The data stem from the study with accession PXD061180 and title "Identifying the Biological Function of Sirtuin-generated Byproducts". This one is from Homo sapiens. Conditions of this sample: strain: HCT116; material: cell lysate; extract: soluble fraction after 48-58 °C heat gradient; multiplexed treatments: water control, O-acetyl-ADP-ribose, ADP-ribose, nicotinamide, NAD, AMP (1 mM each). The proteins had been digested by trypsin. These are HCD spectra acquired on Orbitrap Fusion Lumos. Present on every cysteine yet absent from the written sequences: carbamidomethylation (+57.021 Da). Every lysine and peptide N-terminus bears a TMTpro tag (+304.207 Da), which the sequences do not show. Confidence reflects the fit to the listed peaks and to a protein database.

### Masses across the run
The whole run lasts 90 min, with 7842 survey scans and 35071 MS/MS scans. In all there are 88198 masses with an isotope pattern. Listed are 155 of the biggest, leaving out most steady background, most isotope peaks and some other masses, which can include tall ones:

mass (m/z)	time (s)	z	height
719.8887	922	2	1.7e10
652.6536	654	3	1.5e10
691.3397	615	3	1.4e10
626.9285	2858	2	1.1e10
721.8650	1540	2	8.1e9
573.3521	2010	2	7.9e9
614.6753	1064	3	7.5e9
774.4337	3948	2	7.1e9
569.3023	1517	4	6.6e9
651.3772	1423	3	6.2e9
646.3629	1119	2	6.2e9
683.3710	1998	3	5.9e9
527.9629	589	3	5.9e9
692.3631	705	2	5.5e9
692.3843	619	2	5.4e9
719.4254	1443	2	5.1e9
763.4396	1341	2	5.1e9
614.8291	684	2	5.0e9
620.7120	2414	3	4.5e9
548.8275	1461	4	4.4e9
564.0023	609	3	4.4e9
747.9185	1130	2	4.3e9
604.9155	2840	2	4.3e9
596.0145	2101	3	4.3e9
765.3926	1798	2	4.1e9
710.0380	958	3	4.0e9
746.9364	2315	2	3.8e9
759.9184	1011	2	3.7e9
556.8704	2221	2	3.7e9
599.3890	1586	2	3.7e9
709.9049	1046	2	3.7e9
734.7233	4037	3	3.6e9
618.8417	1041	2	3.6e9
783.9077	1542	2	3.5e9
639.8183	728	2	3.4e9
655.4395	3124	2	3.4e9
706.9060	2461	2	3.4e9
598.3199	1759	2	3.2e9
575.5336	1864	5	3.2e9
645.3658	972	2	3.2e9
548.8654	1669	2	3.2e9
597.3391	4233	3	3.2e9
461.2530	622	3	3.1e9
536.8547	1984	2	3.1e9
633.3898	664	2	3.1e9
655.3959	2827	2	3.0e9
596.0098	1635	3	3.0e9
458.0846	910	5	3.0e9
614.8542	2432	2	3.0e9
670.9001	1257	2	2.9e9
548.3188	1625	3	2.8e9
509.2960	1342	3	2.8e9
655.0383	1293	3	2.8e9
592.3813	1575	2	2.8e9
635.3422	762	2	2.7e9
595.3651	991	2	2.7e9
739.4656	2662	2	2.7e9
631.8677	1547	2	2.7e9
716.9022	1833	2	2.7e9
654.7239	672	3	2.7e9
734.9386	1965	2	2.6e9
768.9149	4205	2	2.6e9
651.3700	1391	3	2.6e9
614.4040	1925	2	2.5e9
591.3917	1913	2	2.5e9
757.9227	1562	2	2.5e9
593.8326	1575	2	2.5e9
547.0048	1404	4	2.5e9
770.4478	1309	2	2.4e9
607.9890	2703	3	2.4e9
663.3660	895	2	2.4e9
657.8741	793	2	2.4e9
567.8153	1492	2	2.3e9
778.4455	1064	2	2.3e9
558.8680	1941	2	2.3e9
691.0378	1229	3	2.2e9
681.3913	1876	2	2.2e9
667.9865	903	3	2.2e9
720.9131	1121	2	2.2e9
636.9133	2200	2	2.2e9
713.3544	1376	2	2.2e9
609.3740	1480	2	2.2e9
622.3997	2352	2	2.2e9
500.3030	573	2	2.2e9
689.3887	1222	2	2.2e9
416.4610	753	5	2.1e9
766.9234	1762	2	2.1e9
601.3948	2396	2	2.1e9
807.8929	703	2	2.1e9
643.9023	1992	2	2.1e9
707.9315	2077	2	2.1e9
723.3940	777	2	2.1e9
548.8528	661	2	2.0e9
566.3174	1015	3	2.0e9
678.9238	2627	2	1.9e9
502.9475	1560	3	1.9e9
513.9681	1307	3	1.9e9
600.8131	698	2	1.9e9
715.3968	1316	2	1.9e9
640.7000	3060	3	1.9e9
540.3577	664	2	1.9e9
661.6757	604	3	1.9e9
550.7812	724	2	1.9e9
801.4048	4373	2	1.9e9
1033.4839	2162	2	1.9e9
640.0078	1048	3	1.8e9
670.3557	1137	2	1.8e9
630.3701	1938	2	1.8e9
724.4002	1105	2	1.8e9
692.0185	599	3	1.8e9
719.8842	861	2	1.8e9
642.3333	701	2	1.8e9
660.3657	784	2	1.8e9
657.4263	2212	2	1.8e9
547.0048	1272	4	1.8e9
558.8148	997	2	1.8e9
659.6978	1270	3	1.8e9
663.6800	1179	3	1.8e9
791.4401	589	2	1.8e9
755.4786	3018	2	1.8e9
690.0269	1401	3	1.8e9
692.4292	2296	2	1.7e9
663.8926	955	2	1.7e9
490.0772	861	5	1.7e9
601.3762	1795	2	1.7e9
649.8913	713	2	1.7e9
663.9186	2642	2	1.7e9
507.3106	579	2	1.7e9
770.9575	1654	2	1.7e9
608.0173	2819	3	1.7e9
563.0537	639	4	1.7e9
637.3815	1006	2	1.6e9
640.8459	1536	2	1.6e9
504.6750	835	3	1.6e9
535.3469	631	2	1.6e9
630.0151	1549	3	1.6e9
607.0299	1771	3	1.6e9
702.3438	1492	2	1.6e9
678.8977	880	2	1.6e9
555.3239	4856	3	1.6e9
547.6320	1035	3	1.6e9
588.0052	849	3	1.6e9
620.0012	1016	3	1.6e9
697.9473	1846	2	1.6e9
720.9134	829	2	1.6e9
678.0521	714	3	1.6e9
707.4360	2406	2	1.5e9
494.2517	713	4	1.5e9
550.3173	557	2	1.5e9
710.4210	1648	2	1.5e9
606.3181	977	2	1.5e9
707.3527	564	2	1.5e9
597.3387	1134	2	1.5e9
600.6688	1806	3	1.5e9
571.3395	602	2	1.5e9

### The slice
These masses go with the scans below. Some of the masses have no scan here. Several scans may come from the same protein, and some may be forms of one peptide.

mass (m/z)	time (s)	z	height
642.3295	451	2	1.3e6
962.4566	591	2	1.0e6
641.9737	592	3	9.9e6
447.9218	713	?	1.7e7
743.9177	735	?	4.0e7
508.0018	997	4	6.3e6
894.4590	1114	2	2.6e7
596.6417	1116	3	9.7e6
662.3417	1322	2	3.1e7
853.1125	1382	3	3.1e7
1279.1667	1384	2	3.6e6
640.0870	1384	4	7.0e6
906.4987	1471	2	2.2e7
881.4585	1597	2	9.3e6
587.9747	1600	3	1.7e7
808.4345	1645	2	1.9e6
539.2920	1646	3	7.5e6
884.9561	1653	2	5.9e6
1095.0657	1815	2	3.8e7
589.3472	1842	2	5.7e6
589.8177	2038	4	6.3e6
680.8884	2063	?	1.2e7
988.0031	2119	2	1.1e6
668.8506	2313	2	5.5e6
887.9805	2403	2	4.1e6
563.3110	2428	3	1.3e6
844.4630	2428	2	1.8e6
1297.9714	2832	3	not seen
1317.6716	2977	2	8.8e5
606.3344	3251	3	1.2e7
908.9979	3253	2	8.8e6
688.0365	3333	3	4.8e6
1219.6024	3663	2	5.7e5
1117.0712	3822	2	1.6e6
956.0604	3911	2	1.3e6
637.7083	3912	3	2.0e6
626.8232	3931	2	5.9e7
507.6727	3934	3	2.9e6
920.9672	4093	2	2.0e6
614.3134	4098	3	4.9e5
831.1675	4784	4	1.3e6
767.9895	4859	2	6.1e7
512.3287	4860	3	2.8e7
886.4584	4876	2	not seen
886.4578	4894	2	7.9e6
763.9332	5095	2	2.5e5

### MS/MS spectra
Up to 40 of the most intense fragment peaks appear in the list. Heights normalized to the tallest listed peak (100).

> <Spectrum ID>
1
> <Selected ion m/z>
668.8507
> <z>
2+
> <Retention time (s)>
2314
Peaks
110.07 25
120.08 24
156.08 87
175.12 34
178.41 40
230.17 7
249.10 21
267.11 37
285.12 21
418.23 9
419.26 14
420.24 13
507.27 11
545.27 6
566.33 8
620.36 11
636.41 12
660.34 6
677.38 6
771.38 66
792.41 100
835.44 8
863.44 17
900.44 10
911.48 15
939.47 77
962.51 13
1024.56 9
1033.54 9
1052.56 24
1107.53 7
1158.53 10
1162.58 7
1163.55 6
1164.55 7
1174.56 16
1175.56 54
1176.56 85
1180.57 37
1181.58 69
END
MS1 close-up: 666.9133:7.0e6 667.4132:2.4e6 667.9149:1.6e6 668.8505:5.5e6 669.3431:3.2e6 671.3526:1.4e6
Match: NFE(-h2o)WVAER [fairly confident, 90%]
Assignments: imm(F) = 120.08, y1 = 175.12, b1 = 419.26, b2 = 566.33, y6 = 771.38, a4 = 835.44, b4 = 863.44, y7-H2O = 900.44, b5 = 962.51, b6 = 1033.54, b7 = 1162.58

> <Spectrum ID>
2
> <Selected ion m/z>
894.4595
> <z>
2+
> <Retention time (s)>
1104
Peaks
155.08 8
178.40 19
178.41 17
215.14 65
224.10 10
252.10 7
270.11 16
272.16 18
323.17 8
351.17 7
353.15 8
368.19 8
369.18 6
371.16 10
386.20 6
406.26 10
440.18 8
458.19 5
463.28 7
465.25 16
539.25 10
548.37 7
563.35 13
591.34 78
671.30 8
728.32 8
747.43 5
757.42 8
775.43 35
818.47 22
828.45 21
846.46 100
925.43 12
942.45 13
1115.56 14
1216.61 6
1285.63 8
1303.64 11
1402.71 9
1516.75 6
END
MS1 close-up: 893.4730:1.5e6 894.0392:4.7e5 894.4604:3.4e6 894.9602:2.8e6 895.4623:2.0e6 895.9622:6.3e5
Match: TGQPSAPGDTSVNGPV [confident, 99%]
Assignments: internal-PG = 155.08, y2 = 215.14, internal-PGD = 270.11, y3 = 272.16, y4-H2O = 368.19, y4-NH3 = 369.18, internal-PGDT = 371.16, y4 = 386.20, b1 = 406.26, internal-PGDTS = 458.19, b2 = 463.28, a3 = 563.35, b3 = 591.34, a5 = 747.43, b5-H2O = 757.42, b5 = 775.43, a6 = 818.47, b6-H2O = 828.45, b6 = 846.46, y10-NH3 = 925.43, y10 = 942.45, b9 = 1115.56, b10 = 1216.61, b11-H2O = 1285.63, b11 = 1303.64, b12 = 1402.71, b13 = 1516.75

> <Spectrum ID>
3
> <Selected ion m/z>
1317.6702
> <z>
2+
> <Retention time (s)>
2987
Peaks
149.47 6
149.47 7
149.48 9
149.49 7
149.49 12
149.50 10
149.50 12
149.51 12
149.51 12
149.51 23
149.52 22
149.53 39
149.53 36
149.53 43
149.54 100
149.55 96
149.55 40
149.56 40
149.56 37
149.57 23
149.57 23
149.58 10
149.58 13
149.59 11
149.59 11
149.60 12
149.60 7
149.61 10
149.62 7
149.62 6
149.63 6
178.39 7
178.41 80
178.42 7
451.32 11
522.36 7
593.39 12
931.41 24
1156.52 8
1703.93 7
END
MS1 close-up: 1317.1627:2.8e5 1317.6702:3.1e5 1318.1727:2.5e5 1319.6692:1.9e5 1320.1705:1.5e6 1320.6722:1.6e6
Match: DDANND(-h2o)PQWSEEQLIAAK [doubtful, 15%] / D(-h2o)DANNDPQWSEEQLIAAK [doubtful, 10%] / DD(-h2o)ANNDPQWSEEQLIAAK [doubtful, 10%] / something else [leaning, 65%]
Assignments (best match): y1 = 451.32, y2 = 522.36, y3 = 593.39, b6 = 931.41, b8 = 1156.52, y12 = 1703.93

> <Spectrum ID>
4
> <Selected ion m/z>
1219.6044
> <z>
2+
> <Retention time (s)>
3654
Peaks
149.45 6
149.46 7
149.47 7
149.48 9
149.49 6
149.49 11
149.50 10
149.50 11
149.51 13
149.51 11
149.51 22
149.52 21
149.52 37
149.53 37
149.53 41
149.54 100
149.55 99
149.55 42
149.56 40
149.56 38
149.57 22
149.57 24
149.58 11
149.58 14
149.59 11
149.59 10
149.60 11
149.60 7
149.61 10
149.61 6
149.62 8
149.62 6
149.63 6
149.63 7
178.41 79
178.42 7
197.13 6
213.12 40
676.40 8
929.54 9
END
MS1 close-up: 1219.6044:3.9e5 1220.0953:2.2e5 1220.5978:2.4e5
Match: SNGLGPVM(ox)SGNTAYPVISCPP [tentative, 60%] / something else [tentative, 40%]
Assignments: y2 = 213.12, b4 = 676.40, b7 = 929.54

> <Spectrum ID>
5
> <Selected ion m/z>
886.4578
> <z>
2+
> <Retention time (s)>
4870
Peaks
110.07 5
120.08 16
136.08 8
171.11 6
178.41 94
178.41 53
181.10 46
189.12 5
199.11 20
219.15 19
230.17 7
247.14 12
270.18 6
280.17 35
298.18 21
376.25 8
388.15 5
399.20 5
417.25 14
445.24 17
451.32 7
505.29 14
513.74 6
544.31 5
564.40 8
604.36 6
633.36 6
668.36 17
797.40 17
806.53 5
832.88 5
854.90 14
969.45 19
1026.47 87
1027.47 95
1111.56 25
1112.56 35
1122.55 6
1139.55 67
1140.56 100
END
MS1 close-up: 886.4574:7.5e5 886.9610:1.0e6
Match: AEYEGDGIPTVFVA [confident, 99%]
Assignments: imm(F) = 120.08, imm(Y) = 136.08, y2-H2O = 171.11, y2 = 189.12, internal-PTV-H2O = 280.17, internal-PTV = 298.18, b1 = 376.25, y4-H2O = 417.25, internal-PTVF = 445.24, b2 = 505.29, internal-PTVFV = 544.31, y6 = 633.36, b3 = 668.36, b4 = 797.40, b6 = 969.45, b7 = 1026.47, b7 isotope = 1027.47, a8 = 1111.56, a8 isotope = 1112.56, b8 = 1139.55

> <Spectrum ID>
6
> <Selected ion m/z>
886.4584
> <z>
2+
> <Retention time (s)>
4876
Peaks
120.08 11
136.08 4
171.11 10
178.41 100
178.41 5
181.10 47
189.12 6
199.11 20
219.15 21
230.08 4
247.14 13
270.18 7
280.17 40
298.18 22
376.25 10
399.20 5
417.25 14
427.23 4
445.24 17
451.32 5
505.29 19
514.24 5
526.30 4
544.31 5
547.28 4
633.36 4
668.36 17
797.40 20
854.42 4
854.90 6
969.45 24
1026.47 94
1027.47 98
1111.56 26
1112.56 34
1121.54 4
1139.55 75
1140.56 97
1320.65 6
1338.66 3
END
The same precursor as scan 5 and at about the same time. Shared peaks include that scan's b2, b3, b4, b6, b7, b8, y2 and y6.
Match: AEYEGDGIPTVFVA [confident, 99%]
Assignments: imm(F) = 120.08, imm(Y) = 136.08, y2-H2O = 171.11, y2 = 189.12, internal-GDG = 230.08, internal-PTV-H2O = 280.17, internal-PTV = 298.18, b1 = 376.25, y4-H2O = 417.25, internal-PTVF = 445.24, b2 = 505.29, internal-PTVFV = 544.31, y6 = 633.36, b3 = 668.36, b4 = 797.40, b5 = 854.42, b6 = 969.45, b7 = 1026.47, b7 isotope = 1027.47, a8 = 1111.56, a8 isotope = 1112.56, b8-H2O = 1121.54, b8 = 1139.55, b8 isotope = 1140.56

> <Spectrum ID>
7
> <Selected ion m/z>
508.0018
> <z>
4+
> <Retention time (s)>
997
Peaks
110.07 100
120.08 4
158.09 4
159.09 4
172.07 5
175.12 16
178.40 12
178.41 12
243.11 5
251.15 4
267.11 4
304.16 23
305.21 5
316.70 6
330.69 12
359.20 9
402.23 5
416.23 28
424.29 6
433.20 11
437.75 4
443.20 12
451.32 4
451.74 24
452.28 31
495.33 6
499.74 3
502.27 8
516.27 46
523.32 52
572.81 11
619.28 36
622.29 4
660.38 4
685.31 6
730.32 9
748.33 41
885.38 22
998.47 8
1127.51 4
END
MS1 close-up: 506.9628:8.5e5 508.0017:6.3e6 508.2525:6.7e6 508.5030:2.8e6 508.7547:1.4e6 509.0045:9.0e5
Match: FAHGNAELHEWEER [confident, 99%]
Assignments: imm(H) = 110.07, imm(F) = 120.08, y1-NH3 = 158.09, imm(W) = 159.09, internal-GN = 172.07, y1 = 175.12, internal-GNA = 243.11, internal-LH = 251.15, internal-HE = 267.11, y2 = 304.16, cleaved tag = 305.21, b3++ = 330.69, b4++ = 359.20, b5++ = 416.23, a1 = 424.29, y3 = 433.20, y6++ = 443.20, b6++ = 451.74, b1 = 452.28, a2 = 495.33, y7++ = 499.74, b7++ = 516.27, b2 = 523.32, b8++ = 572.81, y4 = 619.28, b3 = 660.38, y11++ = 685.31, y5-H2O = 730.32, y5 = 748.33, y6 = 885.38, y7 = 998.47, y8 = 1127.51

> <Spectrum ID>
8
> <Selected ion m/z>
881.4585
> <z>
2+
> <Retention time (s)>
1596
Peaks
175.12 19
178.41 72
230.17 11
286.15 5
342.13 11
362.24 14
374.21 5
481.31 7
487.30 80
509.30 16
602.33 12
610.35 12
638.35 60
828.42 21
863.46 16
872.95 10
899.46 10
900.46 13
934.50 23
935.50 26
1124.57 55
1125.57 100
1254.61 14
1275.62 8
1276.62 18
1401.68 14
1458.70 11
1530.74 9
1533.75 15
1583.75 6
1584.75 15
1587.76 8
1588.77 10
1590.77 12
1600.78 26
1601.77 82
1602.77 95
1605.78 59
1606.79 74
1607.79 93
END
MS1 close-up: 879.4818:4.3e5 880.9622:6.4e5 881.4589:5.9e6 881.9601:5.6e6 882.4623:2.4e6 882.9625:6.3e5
Match: GFEPQAPEDLAQR [confident, 99%]
Assignments: y1 = 175.12, y2-NH3 = 286.15, internal-PED = 342.13, b1 = 362.24, y3 = 374.21, a2 = 481.31, y4 = 487.30, b2 = 509.30, y5 = 602.33, a3 = 610.35, b3 = 638.35, y7 = 828.42, b5 = 863.46, y8 = 899.46, b6 = 934.50, b6 isotope = 935.50, y10 = 1124.57, b9 = 1275.62

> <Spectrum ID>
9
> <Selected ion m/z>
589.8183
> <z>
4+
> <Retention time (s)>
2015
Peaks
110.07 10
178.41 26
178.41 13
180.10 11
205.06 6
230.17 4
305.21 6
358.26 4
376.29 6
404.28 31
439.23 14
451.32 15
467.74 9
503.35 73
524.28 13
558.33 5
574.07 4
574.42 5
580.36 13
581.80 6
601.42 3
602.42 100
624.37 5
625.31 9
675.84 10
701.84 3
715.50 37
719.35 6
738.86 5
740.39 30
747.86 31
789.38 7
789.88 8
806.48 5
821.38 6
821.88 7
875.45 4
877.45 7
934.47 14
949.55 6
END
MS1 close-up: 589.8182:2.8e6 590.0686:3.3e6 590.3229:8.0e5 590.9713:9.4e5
Match: VVVLM(ox)GSTSDLGHCEK [confident, 99%]
Assignments: imm(H) = 110.07, internal-M(ox)G = 205.06, cleaved tag = 305.21, a1 = 376.29, b1 = 404.28, y4++ = 439.23, y1 = 451.32, y5++ = 467.74, b2 = 503.35, y6++ = 524.28, a3 = 574.42, y2 = 580.36, y7++ = 581.80, b3 = 602.42, y8++ = 625.31, y9++ = 675.84, b4 = 715.50, y10++ = 719.35, y11-H2O++ = 738.86, y3 = 740.39, y11++ = 747.86, y12-CH4SO++ = 789.38, y12-CH4SO++ isotope = 789.88, y12++ = 821.38, y12++ isotope = 821.88, y4 = 877.45, y5 = 934.47

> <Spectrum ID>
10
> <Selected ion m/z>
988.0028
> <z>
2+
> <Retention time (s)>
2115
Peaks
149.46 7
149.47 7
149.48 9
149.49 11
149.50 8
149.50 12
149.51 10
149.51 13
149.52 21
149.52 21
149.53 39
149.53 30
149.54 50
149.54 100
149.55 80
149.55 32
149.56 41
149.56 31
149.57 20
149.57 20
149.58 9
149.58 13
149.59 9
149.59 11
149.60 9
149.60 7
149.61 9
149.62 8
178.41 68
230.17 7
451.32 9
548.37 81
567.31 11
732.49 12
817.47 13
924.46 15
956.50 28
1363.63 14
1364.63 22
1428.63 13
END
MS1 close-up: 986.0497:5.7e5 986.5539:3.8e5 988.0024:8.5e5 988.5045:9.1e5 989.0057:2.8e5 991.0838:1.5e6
Match: FDELDM(ox)SPGDPK [fairly confident, 90%]
Assignments: y1 = 451.32, y2 = 548.37, b2 = 567.31, y5 = 817.47, b5 = 924.46, b10-CH4SO = 1363.63, b10-CH4SO isotope = 1364.63

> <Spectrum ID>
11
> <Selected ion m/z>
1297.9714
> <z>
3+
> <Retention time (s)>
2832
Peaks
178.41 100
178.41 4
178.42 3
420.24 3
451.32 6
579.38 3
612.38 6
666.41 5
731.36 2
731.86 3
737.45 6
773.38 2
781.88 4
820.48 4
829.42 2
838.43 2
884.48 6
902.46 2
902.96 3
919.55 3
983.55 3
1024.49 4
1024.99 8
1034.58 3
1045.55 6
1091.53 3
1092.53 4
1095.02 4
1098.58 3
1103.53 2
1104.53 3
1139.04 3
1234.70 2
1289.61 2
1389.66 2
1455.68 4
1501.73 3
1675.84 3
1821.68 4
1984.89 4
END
Match: DRPSESDELQTIQEDSAATSESLDVM(ox)ASQK [confident, 99%]
Assignments: b1 = 420.24, y1 = 451.32, y2 = 579.38, y3 = 666.41, b10++ = 731.36, b10++ isotope = 731.86, y4 = 737.45, b11++ = 781.88, y5-CH4SO = 820.48, b12-H2O++ = 829.42, b12++ = 838.43, y5 = 884.48, b13++ = 902.46, b13++ isotope = 902.96, y6-CH4SO = 919.55, y6 = 983.55, b15++ = 1024.49, b15++ isotope = 1024.99, y7-CH4SO = 1034.58, b7 = 1091.53, b7 isotope = 1092.53, y7 = 1098.58, b17++ = 1103.53, b18++ = 1139.04, y9-CH4SO = 1234.70, b12 = 1675.84

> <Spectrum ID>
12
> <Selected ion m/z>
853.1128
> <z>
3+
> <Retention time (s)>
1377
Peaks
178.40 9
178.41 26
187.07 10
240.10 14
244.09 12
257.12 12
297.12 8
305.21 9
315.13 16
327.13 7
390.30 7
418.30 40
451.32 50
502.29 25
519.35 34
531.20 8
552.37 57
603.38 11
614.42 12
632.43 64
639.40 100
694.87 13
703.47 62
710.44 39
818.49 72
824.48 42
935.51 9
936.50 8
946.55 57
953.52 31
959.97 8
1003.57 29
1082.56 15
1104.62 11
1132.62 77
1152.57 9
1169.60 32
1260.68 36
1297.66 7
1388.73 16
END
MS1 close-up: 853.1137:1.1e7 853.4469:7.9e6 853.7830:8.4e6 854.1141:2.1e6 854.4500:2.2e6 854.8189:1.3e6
Match: ITIADQGEQQSEENASTK [confident, 99%]
Assignments: internal-AD = 187.07, internal-DQ = 244.09, internal-QQ = 257.12, cleaved tag = 305.21, internal-ADQ = 315.13, a1 = 390.30, b1 = 418.30, y1 = 451.32, b2 = 519.35, y2 = 552.37, b3-H2O = 614.42, b3 = 632.43, y3 = 639.40, b4 = 703.47, y4 = 710.44, b5 = 818.49, y5 = 824.48, y6-H2O = 935.51, y6-NH3 = 936.50, b6 = 946.55, y6 = 953.52, b7 = 1003.57, y7 = 1082.56, a8 = 1104.62, b8 = 1132.62, y8-NH3 = 1152.57, y8 = 1169.60, b9 = 1260.68, y9 = 1297.66, b10 = 1388.73

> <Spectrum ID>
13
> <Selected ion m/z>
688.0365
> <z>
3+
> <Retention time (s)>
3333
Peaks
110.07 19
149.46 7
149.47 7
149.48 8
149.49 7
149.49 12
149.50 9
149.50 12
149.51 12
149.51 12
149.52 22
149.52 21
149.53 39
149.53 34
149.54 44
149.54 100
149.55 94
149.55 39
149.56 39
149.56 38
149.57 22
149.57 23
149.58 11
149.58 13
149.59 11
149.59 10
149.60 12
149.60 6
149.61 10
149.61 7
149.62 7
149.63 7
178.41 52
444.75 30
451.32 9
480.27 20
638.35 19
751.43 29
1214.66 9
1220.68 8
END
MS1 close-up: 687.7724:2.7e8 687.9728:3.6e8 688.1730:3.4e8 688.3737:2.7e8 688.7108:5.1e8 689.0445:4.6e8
Match: FADLHAYLDNM(ox)K [tentative, 55%] / something else [tentative, 45%]
Assignments: imm(H) = 110.07, b5++ = 444.75, y1 = 451.32, b6++ = 480.27, b3 = 638.35, b4 = 751.43

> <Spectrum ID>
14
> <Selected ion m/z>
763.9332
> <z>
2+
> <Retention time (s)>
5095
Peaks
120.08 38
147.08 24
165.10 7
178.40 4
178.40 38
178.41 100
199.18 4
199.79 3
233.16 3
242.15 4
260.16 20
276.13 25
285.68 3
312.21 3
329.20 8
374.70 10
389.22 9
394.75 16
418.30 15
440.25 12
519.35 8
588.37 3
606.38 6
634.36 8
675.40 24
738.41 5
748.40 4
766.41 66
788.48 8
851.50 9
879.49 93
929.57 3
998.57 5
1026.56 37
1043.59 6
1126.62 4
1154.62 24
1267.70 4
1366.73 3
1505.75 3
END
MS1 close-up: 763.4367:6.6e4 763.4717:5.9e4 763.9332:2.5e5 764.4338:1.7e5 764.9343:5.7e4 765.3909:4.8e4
Match: ITSCIFQLLQ [confident, 99%]
Assignments: imm(F) = 120.08, y1 = 147.08, y2-H2O = 242.15, y2 = 260.16, internal-FQ = 276.13, internal-IFQ = 389.22, b1 = 418.30, b2 = 519.35, b3-H2O = 588.37, b3 = 606.38, a4 = 738.41, b4-H2O = 748.40, b4 = 766.41, a5 = 851.50, b5 = 879.49, a6 = 998.57, b6 = 1026.56, a7 = 1126.62, b7 = 1154.62, b8 = 1267.70

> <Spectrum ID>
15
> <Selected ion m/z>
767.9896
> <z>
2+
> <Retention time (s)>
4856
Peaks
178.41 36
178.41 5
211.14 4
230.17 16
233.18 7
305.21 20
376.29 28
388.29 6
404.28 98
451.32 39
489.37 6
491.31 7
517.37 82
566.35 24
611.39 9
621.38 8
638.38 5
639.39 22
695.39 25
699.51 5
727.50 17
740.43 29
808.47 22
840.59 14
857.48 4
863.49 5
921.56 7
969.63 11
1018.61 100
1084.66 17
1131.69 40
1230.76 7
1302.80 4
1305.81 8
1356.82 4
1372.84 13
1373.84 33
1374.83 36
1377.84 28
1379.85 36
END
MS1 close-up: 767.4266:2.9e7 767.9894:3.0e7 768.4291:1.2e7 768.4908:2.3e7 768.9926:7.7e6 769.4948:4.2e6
Match: VLPLLEDK [fairly confident, 95%]
Assignments: internal-LP = 211.14, cleaved tag = 305.21, a1 = 376.29, b1 = 404.28, y1 = 451.32, a2 = 489.37, b2 = 517.37, y2 = 566.35, y3 = 695.39, a4 = 699.51, b4 = 727.50, y4 = 808.47, b5 = 840.59, y5 = 921.56, b6 = 969.63, y6 = 1018.61, b7 = 1084.66, y7 = 1131.69

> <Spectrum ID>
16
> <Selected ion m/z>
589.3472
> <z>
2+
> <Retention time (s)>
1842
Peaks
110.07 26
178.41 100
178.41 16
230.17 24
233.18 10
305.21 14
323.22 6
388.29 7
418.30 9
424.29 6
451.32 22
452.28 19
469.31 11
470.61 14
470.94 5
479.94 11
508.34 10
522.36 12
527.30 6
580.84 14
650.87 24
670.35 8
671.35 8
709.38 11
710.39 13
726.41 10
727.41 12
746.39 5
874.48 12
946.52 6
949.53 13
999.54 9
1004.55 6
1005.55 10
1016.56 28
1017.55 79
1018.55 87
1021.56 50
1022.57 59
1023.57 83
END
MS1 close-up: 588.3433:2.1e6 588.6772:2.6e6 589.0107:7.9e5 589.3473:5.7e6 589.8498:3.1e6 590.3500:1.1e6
Match: none found

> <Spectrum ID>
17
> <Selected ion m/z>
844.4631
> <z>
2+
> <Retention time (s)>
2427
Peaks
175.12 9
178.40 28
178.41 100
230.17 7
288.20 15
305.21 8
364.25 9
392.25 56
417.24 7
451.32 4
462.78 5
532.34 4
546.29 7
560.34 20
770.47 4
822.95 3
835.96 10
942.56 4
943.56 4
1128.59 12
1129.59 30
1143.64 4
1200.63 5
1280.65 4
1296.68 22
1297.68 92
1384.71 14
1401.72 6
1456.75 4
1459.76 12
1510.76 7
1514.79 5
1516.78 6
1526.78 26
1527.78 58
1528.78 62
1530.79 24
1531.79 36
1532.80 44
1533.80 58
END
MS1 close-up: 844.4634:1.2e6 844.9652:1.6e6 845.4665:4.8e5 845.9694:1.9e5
Match: SPAPLTAAEEELR [confident, 99%]
Assignments: y1 = 175.12, y2 = 288.20, cleaved tag = 305.21, a1 = 364.25, b1 = 392.25, y3 = 417.24, a3 = 532.34, y4 = 546.29, b3 = 560.34, b5 = 770.47, b7 = 942.56, b7 isotope = 943.56, y10 = 1128.59, y12 = 1296.68

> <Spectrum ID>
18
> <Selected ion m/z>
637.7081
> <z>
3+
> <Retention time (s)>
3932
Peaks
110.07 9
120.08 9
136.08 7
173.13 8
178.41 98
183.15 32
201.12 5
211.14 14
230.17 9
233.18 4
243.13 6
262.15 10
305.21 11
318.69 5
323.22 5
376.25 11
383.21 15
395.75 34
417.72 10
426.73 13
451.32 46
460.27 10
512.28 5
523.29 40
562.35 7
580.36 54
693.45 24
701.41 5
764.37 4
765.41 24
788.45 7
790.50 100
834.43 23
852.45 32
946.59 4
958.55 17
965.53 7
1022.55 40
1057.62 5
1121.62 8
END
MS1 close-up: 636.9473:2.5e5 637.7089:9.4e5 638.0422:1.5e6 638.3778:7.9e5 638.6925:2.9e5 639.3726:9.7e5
Match: AM(ox)LESIGVPLEK [confident, 99%]
Assignments: internal-SI-CO = 173.13, internal-PL-CO = 183.15, internal-SI = 201.12, internal-PL = 211.14, internal-LE = 243.13, cleaved tag = 305.21, b1 = 376.25, y4++ = 395.75, y1 = 451.32, b2 = 523.29, y2-H2O = 562.35, y2 = 580.36, y3 = 693.45, b4-CH4SO = 701.41, b4 = 765.41, b5-CH4SO = 788.45, y4 = 790.50, b5-H2O = 834.43, b5 = 852.45, y6 = 946.59, b7-CH4SO = 958.55, b6 = 965.53, b7 = 1022.55, b8-CH4SO = 1057.62, b8 = 1121.62

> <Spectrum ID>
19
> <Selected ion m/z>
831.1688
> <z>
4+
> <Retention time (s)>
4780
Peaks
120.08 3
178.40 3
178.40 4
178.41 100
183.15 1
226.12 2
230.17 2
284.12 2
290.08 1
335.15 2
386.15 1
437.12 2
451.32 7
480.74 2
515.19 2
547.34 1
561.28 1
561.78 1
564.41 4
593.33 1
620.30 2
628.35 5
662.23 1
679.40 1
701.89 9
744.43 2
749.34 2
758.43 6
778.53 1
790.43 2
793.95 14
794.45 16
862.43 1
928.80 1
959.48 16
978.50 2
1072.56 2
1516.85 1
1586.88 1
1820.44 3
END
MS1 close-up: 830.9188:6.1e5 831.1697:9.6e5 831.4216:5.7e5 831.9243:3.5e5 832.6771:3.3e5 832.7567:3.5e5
Match: KCGETAFIAPQ(deam)CEM(ox)IPIEWVCR via the M+1 peak [tentative, 55%] / KCGETAFIAPQCEM(ox)IPIEWVCR via the M+2 peak [doubtful, 35%]
Assignments (best match): imm(F) = 120.08, y2 = 335.15, internal-CEM(ox) = 437.12, y4 = 620.30, b6++ = 628.35, b7++ = 701.89, y5 = 749.34, b8++ = 758.43, b9++ = 793.95, b9++ isotope = 794.45, y6 = 862.43, y7 = 959.48, b12-NH3++ = 978.50, y8 = 1072.56, b9 = 1586.88

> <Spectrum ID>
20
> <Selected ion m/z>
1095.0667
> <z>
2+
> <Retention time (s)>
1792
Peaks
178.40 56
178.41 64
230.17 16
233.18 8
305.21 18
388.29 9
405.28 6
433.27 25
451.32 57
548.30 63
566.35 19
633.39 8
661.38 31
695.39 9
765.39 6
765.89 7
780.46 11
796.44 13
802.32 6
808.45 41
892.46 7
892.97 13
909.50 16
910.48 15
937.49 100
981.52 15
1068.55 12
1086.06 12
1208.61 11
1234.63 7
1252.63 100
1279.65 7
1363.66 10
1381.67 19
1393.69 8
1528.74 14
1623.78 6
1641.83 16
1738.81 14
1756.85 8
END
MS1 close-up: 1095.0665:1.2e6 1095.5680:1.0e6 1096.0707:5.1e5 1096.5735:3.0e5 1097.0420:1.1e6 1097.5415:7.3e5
Match: QDLFEPSSANTEDK [confident, 99%]
Assignments: cleaved tag = 305.21, a1 = 405.28, b1 = 433.27, y1 = 451.32, b2 = 548.30, y2 = 566.35, a3 = 633.39, b3 = 661.38, y3 = 695.39, a4 = 780.46, y4 = 796.44, b4 = 808.45, y5-H2O = 892.46, a5 = 909.50, y5 = 910.48, b5 = 937.49, y6 = 981.52, y7 = 1068.55, prec-H2O++ = 1086.06, b8 = 1208.61, y9-H2O = 1234.63, y9 = 1252.63, b9 = 1279.65, y10-H2O = 1363.66, y10 = 1381.67, b10 = 1393.69, y11 = 1528.74, b12 = 1623.78, y12 = 1641.83, b13 = 1738.81, y13 = 1756.85

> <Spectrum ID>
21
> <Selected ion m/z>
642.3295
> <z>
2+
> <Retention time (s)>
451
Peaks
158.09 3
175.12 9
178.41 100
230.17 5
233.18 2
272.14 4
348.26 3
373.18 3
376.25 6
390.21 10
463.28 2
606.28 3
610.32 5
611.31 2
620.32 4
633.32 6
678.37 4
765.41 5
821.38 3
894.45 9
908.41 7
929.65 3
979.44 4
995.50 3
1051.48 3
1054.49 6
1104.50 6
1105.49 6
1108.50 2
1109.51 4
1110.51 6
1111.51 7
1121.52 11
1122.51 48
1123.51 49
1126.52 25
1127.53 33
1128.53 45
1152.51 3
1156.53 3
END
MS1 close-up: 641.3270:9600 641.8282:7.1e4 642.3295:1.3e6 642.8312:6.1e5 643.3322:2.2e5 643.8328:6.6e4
Match: ASTNSETNR [confident, 99%]
Assignments: y1-NH3 = 158.09, y1 = 175.12, y2-NH3 = 272.14, a1 = 348.26, y3-NH3 = 373.18, b1 = 376.25, y3 = 390.21, b2 = 463.28, y5 = 606.28, prec-H2O++ = 633.32, b4 = 678.37, b5 = 765.41, y7 = 821.38, b6 = 894.45, y8 = 908.41, b7 = 995.50

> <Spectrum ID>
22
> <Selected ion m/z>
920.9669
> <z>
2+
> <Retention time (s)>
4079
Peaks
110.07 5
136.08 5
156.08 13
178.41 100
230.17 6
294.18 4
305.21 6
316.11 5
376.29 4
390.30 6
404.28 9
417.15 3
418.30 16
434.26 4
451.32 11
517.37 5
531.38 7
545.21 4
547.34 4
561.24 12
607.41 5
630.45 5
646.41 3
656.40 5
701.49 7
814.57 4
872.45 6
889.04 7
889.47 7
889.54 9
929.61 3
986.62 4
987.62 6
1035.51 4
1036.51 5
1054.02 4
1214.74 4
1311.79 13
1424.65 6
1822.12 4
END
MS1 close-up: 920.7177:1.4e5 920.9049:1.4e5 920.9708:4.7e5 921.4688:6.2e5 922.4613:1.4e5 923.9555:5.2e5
Match: VILALGDYM(ox)GATCH [confident, 99%]
Assignments: imm(H) = 110.07, imm(Y) = 136.08, y1 = 156.08, cleaved tag = 305.21, y2 = 316.11, a1 = 376.29, b1 = 404.28, y3 = 417.15, b2 = 517.37, y5 = 545.21, b3 = 630.45, b4 = 701.49, b5 = 814.57, b7 = 986.62

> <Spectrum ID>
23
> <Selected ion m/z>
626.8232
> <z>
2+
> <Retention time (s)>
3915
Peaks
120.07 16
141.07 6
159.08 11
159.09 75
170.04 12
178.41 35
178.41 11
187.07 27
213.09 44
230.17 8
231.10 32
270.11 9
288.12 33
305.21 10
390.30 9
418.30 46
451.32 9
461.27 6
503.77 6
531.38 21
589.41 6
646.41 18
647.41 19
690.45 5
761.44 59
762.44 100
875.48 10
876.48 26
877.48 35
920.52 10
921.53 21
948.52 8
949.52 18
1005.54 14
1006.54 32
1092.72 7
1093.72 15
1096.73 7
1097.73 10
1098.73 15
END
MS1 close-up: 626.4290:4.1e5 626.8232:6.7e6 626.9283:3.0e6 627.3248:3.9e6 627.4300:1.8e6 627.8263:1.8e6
Match: ILDDWGET [confident, 98%]
Assignments: y1 = 120.07, imm(W) = 159.09, y2-H2O = 231.10, y3-H2O = 288.12, cleaved tag = 305.21, a1 = 390.30, b1 = 418.30, b2 = 531.38, b3 = 646.41, b4 = 761.44

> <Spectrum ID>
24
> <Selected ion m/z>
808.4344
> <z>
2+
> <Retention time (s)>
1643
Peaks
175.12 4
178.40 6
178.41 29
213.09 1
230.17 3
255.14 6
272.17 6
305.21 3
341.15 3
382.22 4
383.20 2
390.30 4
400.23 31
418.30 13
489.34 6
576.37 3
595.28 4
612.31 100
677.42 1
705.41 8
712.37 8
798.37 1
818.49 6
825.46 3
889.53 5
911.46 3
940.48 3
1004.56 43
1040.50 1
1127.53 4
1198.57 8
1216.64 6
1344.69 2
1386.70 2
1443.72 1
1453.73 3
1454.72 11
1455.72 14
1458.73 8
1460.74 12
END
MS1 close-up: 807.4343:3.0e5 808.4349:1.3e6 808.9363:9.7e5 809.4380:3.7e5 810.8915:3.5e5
Match: LASELADPDQPR [confident, 99%]
Assignments: y1 = 175.12, internal-DP = 213.09, y2-NH3 = 255.14, y2 = 272.17, cleaved tag = 305.21, internal-PDQ = 341.15, y3-H2O = 382.22, y3-NH3 = 383.20, a1 = 390.30, y3 = 400.23, b1 = 418.30, b2 = 489.34, b3 = 576.37, y5-NH3 = 595.28, y5 = 612.31, a4 = 677.42, b4 = 705.41, y7 = 798.37, b5 = 818.49, b6 = 889.53, y8 = 911.46, b7 = 1004.56, y9 = 1040.50, y10 = 1127.53, y11 = 1198.57, b9 = 1216.64, b10 = 1344.69

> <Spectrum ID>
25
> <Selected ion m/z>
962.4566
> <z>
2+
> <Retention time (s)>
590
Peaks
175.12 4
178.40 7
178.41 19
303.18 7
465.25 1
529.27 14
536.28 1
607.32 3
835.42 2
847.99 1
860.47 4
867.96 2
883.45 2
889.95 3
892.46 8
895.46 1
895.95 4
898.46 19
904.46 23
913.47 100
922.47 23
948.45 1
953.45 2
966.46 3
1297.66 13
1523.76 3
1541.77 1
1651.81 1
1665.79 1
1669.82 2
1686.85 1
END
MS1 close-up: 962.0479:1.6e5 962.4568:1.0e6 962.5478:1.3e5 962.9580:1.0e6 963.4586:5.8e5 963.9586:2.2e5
Match: CAAPRPPSSS(ph)PEQR [fairly confident, 85%] / CAAPRPPS(ph)SSPEQR [doubtful, 5%]
Assignments (best match): y1 = 175.12, y2 = 303.18, b1 = 465.25, y4 = 529.27, b2 = 536.28, b3 = 607.32, b5 = 860.47, prec-H3PO4++ = 913.47, prec-H2O++ = 953.45, y9-H3PO4 = 966.46, b10-H3PO4 = 1297.66, b12-H3PO4 = 1523.76, b13-H3PO4 = 1651.81

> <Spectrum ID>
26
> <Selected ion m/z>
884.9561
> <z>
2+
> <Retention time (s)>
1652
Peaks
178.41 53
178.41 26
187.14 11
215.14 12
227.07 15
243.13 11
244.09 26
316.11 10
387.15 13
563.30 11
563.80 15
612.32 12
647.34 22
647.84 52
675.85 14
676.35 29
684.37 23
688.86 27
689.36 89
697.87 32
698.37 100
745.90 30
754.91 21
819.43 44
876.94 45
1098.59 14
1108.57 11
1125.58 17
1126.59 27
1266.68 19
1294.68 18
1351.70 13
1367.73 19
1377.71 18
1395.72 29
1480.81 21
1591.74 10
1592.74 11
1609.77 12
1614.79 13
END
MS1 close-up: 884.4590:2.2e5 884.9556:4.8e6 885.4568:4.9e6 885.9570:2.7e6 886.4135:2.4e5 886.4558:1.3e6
Match: DRDVTFSPATIEN [tentative, 45%] / something else [tentative, 55%]
Assignments: y2-H2O = 244.09, b7++ = 563.30, b7++ isotope = 563.80, b9++ = 647.34, b10-H2O++ = 688.86, b10-NH3++ = 689.36, b10++ = 697.87, b11-NH3++ = 745.90, b7-NH3 = 1108.57, b7 = 1125.58, b10-NH3 = 1377.71

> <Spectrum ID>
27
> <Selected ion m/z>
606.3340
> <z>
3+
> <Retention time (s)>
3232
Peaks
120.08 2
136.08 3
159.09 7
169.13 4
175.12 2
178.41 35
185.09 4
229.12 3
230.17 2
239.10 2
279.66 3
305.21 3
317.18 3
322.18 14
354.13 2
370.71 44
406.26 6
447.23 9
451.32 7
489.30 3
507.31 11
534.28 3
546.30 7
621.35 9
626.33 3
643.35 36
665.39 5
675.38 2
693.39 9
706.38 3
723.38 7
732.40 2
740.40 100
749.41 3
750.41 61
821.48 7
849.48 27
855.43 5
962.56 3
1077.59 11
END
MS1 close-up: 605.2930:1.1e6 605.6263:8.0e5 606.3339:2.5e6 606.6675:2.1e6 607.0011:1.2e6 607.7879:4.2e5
Match: TTWGVLDPPVGNTR [confident, 99%]
Assignments: imm(W) = 159.09, y1 = 175.12, internal-LD = 229.12, cleaved tag = 305.21, y6++ = 322.18, y7++ = 370.71, b1 = 406.26, y4 = 447.23, b2-H2O = 489.30, b2 = 507.31, y5 = 546.30, y6-NH3 = 626.33, y6 = 643.35, a3 = 665.39, b3-H2O = 675.38, b3 = 693.39, y7-NH3 = 723.38, b4-H2O = 732.40, y7 = 740.40, b4 = 750.41, a5 = 821.48, b5 = 849.48, y8 = 855.43, b6 = 962.56, b7 = 1077.59

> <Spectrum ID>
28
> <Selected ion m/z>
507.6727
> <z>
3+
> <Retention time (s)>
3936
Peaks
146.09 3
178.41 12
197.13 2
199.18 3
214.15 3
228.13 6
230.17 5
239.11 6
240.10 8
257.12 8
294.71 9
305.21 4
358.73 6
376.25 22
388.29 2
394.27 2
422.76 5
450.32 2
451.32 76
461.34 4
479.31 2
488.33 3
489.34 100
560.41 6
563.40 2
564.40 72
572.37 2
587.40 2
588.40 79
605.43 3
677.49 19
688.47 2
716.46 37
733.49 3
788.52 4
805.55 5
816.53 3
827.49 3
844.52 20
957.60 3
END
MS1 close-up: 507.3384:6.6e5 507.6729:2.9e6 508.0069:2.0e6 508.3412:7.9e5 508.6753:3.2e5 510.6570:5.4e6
Match: ALVQQLIK [confident, 99%]
Assignments: internal-VQ = 228.13, internal-QQ = 257.12, cleaved tag = 305.21, b1 = 376.25, y1 = 451.32, a2 = 461.34, b2 = 489.34, a3 = 560.41, y2 = 564.40, b3 = 588.40, y3 = 677.49, a4 = 688.47, b4 = 716.46, y4-NH3 = 788.52, y4 = 805.55, a5 = 816.53, b5-NH3 = 827.49, b5 = 844.52, b6 = 957.60

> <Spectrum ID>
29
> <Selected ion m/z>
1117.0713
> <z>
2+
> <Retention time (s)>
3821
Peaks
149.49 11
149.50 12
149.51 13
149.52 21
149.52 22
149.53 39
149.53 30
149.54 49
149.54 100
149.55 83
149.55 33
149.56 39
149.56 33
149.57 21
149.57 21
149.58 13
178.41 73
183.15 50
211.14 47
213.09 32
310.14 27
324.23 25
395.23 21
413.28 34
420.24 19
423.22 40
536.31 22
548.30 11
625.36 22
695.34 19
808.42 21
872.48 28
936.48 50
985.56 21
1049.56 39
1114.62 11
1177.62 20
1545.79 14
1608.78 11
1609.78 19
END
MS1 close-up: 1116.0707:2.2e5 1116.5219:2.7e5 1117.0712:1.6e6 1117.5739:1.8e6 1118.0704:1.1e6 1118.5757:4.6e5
Match: DQM(ox)LQIQNSTEPDPLLA [confident, 99%]
Assignments: internal-PDP = 310.14, internal-PLL = 324.23, y4 = 413.28, b1 = 420.24, internal-PDPL = 423.22, internal-PDPLL = 536.31, b2 = 548.30, y6 = 625.36, b3 = 695.34, b4 = 808.42, b5-CH4SO = 872.48, b5 = 936.48, b6-CH4SO = 985.56, b6 = 1049.56, b7 = 1177.62, b11 = 1608.78, b11 isotope = 1609.78

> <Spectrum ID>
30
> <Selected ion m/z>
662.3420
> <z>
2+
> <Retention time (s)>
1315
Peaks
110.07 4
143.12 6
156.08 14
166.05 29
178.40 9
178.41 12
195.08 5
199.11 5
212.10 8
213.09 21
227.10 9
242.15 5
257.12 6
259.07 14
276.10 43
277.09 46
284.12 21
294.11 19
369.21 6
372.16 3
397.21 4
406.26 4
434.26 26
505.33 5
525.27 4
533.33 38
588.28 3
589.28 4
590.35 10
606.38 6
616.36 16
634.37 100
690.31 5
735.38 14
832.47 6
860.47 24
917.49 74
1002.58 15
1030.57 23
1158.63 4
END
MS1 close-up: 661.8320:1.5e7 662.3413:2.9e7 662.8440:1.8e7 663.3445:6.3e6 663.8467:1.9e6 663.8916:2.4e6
Match: EVTPEGLQM(ox) [confident, 99%]
Assignments: y1 = 166.05, internal-TP = 199.11, internal-PE = 227.10, internal-LQ = 242.15, y2-H2O = 276.10, y2-NH3 = 277.09, internal-PEG = 284.12, y2 = 294.11, internal-PEGL = 397.21, a1 = 406.26, b1 = 434.26, a2 = 505.33, internal-PEGLQ = 525.27, b2 = 533.33, a3 = 606.38, b3-H2O = 616.36, b3 = 634.37, y6 = 690.31, a5 = 832.47, b5 = 860.47, b6 = 917.49, a7 = 1002.58, b7 = 1030.57, b8 = 1158.63

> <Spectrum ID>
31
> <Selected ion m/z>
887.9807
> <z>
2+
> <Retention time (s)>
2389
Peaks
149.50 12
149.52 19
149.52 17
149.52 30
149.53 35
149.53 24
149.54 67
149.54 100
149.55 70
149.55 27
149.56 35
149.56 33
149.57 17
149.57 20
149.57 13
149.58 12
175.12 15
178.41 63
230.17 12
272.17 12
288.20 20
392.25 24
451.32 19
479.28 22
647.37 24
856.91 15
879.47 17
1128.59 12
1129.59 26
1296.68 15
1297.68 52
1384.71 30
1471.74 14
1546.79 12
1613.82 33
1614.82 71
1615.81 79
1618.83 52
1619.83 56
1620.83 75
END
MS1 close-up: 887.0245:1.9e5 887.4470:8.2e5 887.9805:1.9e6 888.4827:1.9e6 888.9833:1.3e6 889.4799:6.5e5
Relative to scan 17, the neutral mass is about 87.04 Da heavier. Recurring here: that scan's b1, y1, y2, y10 and y12. Moved by the same mass: scan 17's b3 to 647.37 (b4 here).
Match: SSPAPLTAAEEELR [leaning, 80%] / something else [doubtful, 20%]
Assignments: y1 = 175.12, y2 = 288.20, b1 = 392.25, b2 = 479.28, b4 = 647.37, y10 = 1128.59, y12 = 1296.68

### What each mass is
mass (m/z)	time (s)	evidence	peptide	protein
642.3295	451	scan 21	ASTNSETNR	MBP
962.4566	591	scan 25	CAAPRPPSSS(ph)PEQR (site uncertain)	PPP6R3
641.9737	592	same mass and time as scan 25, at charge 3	CAAPRPPSSS(ph)PEQR (site uncertain)	PPP6R3
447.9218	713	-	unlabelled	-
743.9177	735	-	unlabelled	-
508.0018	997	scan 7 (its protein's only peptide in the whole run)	FAHGNAELHEWEER	ZC3H7A (rests on one peptide)
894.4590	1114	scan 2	TGQPSAPGDTSVNGPV	PPP6R3
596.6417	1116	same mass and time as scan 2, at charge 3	TGQPSAPGDTSVNGPV	PPP6R3
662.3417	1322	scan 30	EVTPEGLQM(ox)	PAICS
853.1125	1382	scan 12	ITIADQGEQQSEENASTK	POLR2M
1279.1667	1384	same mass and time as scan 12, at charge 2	ITIADQGEQQSEENASTK	POLR2M
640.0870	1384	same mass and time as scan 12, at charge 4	ITIADQGEQQSEENASTK	POLR2M
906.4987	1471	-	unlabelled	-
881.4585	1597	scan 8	GFEPQAPEDLAQR	POLR2M
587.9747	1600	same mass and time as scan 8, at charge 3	GFEPQAPEDLAQR	POLR2M
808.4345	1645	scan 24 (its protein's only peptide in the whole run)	LASELADPDQPR	SLC20A2 (rests on one peptide)
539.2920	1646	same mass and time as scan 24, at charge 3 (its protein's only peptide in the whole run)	LASELADPDQPR	SLC20A2 (rests on one peptide)
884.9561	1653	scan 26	DRDVTFSPATIEN (only a guess)	MANF, if the peptide is right
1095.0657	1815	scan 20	QDLFEPSSANTEDK	PPP6R3
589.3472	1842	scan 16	unlabelled	-
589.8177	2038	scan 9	VVVLM(ox)GSTSDLGHCEK	PAICS
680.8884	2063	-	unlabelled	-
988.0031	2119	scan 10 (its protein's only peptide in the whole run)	FDELDM(ox)SPGDPK	TBC1D10A (rests on one peptide)
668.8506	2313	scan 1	NFE(-h2o)WVAER	PAICS
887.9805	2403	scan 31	SSPAPLTAAEEELR (uncertain)	TWF1, if the peptide is right
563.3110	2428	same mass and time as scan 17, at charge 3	SPAPLTAAEEELR	TWF1
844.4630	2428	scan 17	SPAPLTAAEEELR	TWF1
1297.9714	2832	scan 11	DRPSESDELQTIQEDSAATSESLDVM(ox)ASQK	MBP
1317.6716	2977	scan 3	DDANND(-h2o)PQWSEEQLIAAK (only a guess)	PAICS, if the peptide is right
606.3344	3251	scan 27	TTWGVLDPPVGNTR	PPP6R3
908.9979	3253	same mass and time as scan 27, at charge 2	TTWGVLDPPVGNTR	PPP6R3
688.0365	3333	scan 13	FADLHAYLDNM(ox)K (uncertain)	YARS1, if the peptide is right
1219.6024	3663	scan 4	SNGLGPVM(ox)SGNTAYPVISCPP (uncertain)	PAICS, if the peptide is right
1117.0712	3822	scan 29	DQM(ox)LQIQNSTEPDPLLA	PPP6R3
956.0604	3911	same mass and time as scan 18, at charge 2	AM(ox)LESIGVPLEK	YARS1
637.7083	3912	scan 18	AM(ox)LESIGVPLEK	YARS1
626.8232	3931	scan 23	ILDDWGET	MANF
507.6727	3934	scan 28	ALVQQLIK	PPP6R3
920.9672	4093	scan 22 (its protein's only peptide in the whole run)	VILALGDYM(ox)GATCH	EIF4A2 (rests on one peptide)
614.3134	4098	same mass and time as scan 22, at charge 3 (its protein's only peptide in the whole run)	VILALGDYM(ox)GATCH	EIF4A2 (rests on one peptide)
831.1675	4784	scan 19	KCGETAFIAPQ(deam)CEM(ox)IPIEWVCR via the M+1 peak (uncertain)	PAICS
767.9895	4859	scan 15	VLPLLEDK	TWF1 (or a close relative)
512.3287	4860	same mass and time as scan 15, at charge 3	VLPLLEDK	TWF1 (or a close relative)
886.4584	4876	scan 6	AEYEGDGIPTVFVA	PAICS
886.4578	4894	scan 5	AEYEGDGIPTVFVA	PAICS
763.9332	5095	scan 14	ITSCIFQLLQ	PAICS

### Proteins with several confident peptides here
- Scans 1, 5, 6, 9, 14, 19 and 30: 6 peptides of Bifunctional phosphoribosylaminoimidazole carboxylase/phosphoribosylaminoimidazole succinocarboxamide synthetase (PAICS, P22234). These scans cover residues 60-69, 80-101, 236-244, 248-255, 268-283 and 314-327 of its 425 residues. Scans 3 and 4 may belong here too.
- Scans 2, 20, 25, 27, 28 and 29: 6 peptides of Serine/threonine-protein phosphatase 6 regulatory subunit 3 (PPP6R3, Q5H9R7). These scans cover residues 224-240, 331-344, 479-486, 659-672 and 844-873 of its 873 residues.
- Scans 8 and 12: 2 peptides of DNA-directed RNA polymerase II subunit GRINL1A (POLR2M, P0CAP2). These scans cover residues 7-19 and 199-216 of its 368 residues.
- Scans 11 and 21: 2 peptides of Myelin basic protein (MBP, P02686). These scans cover residues 15-23 and 109-138 of its 304 residues.
- Scans 15 and 17: 2 peptides of Twinfilin-1 (TWF1, Q12792). These scans cover residues 57-64 and 143-155 of its 350 residues. 1 of the peptides could also come from a close relative. Scan 31 may belong here too.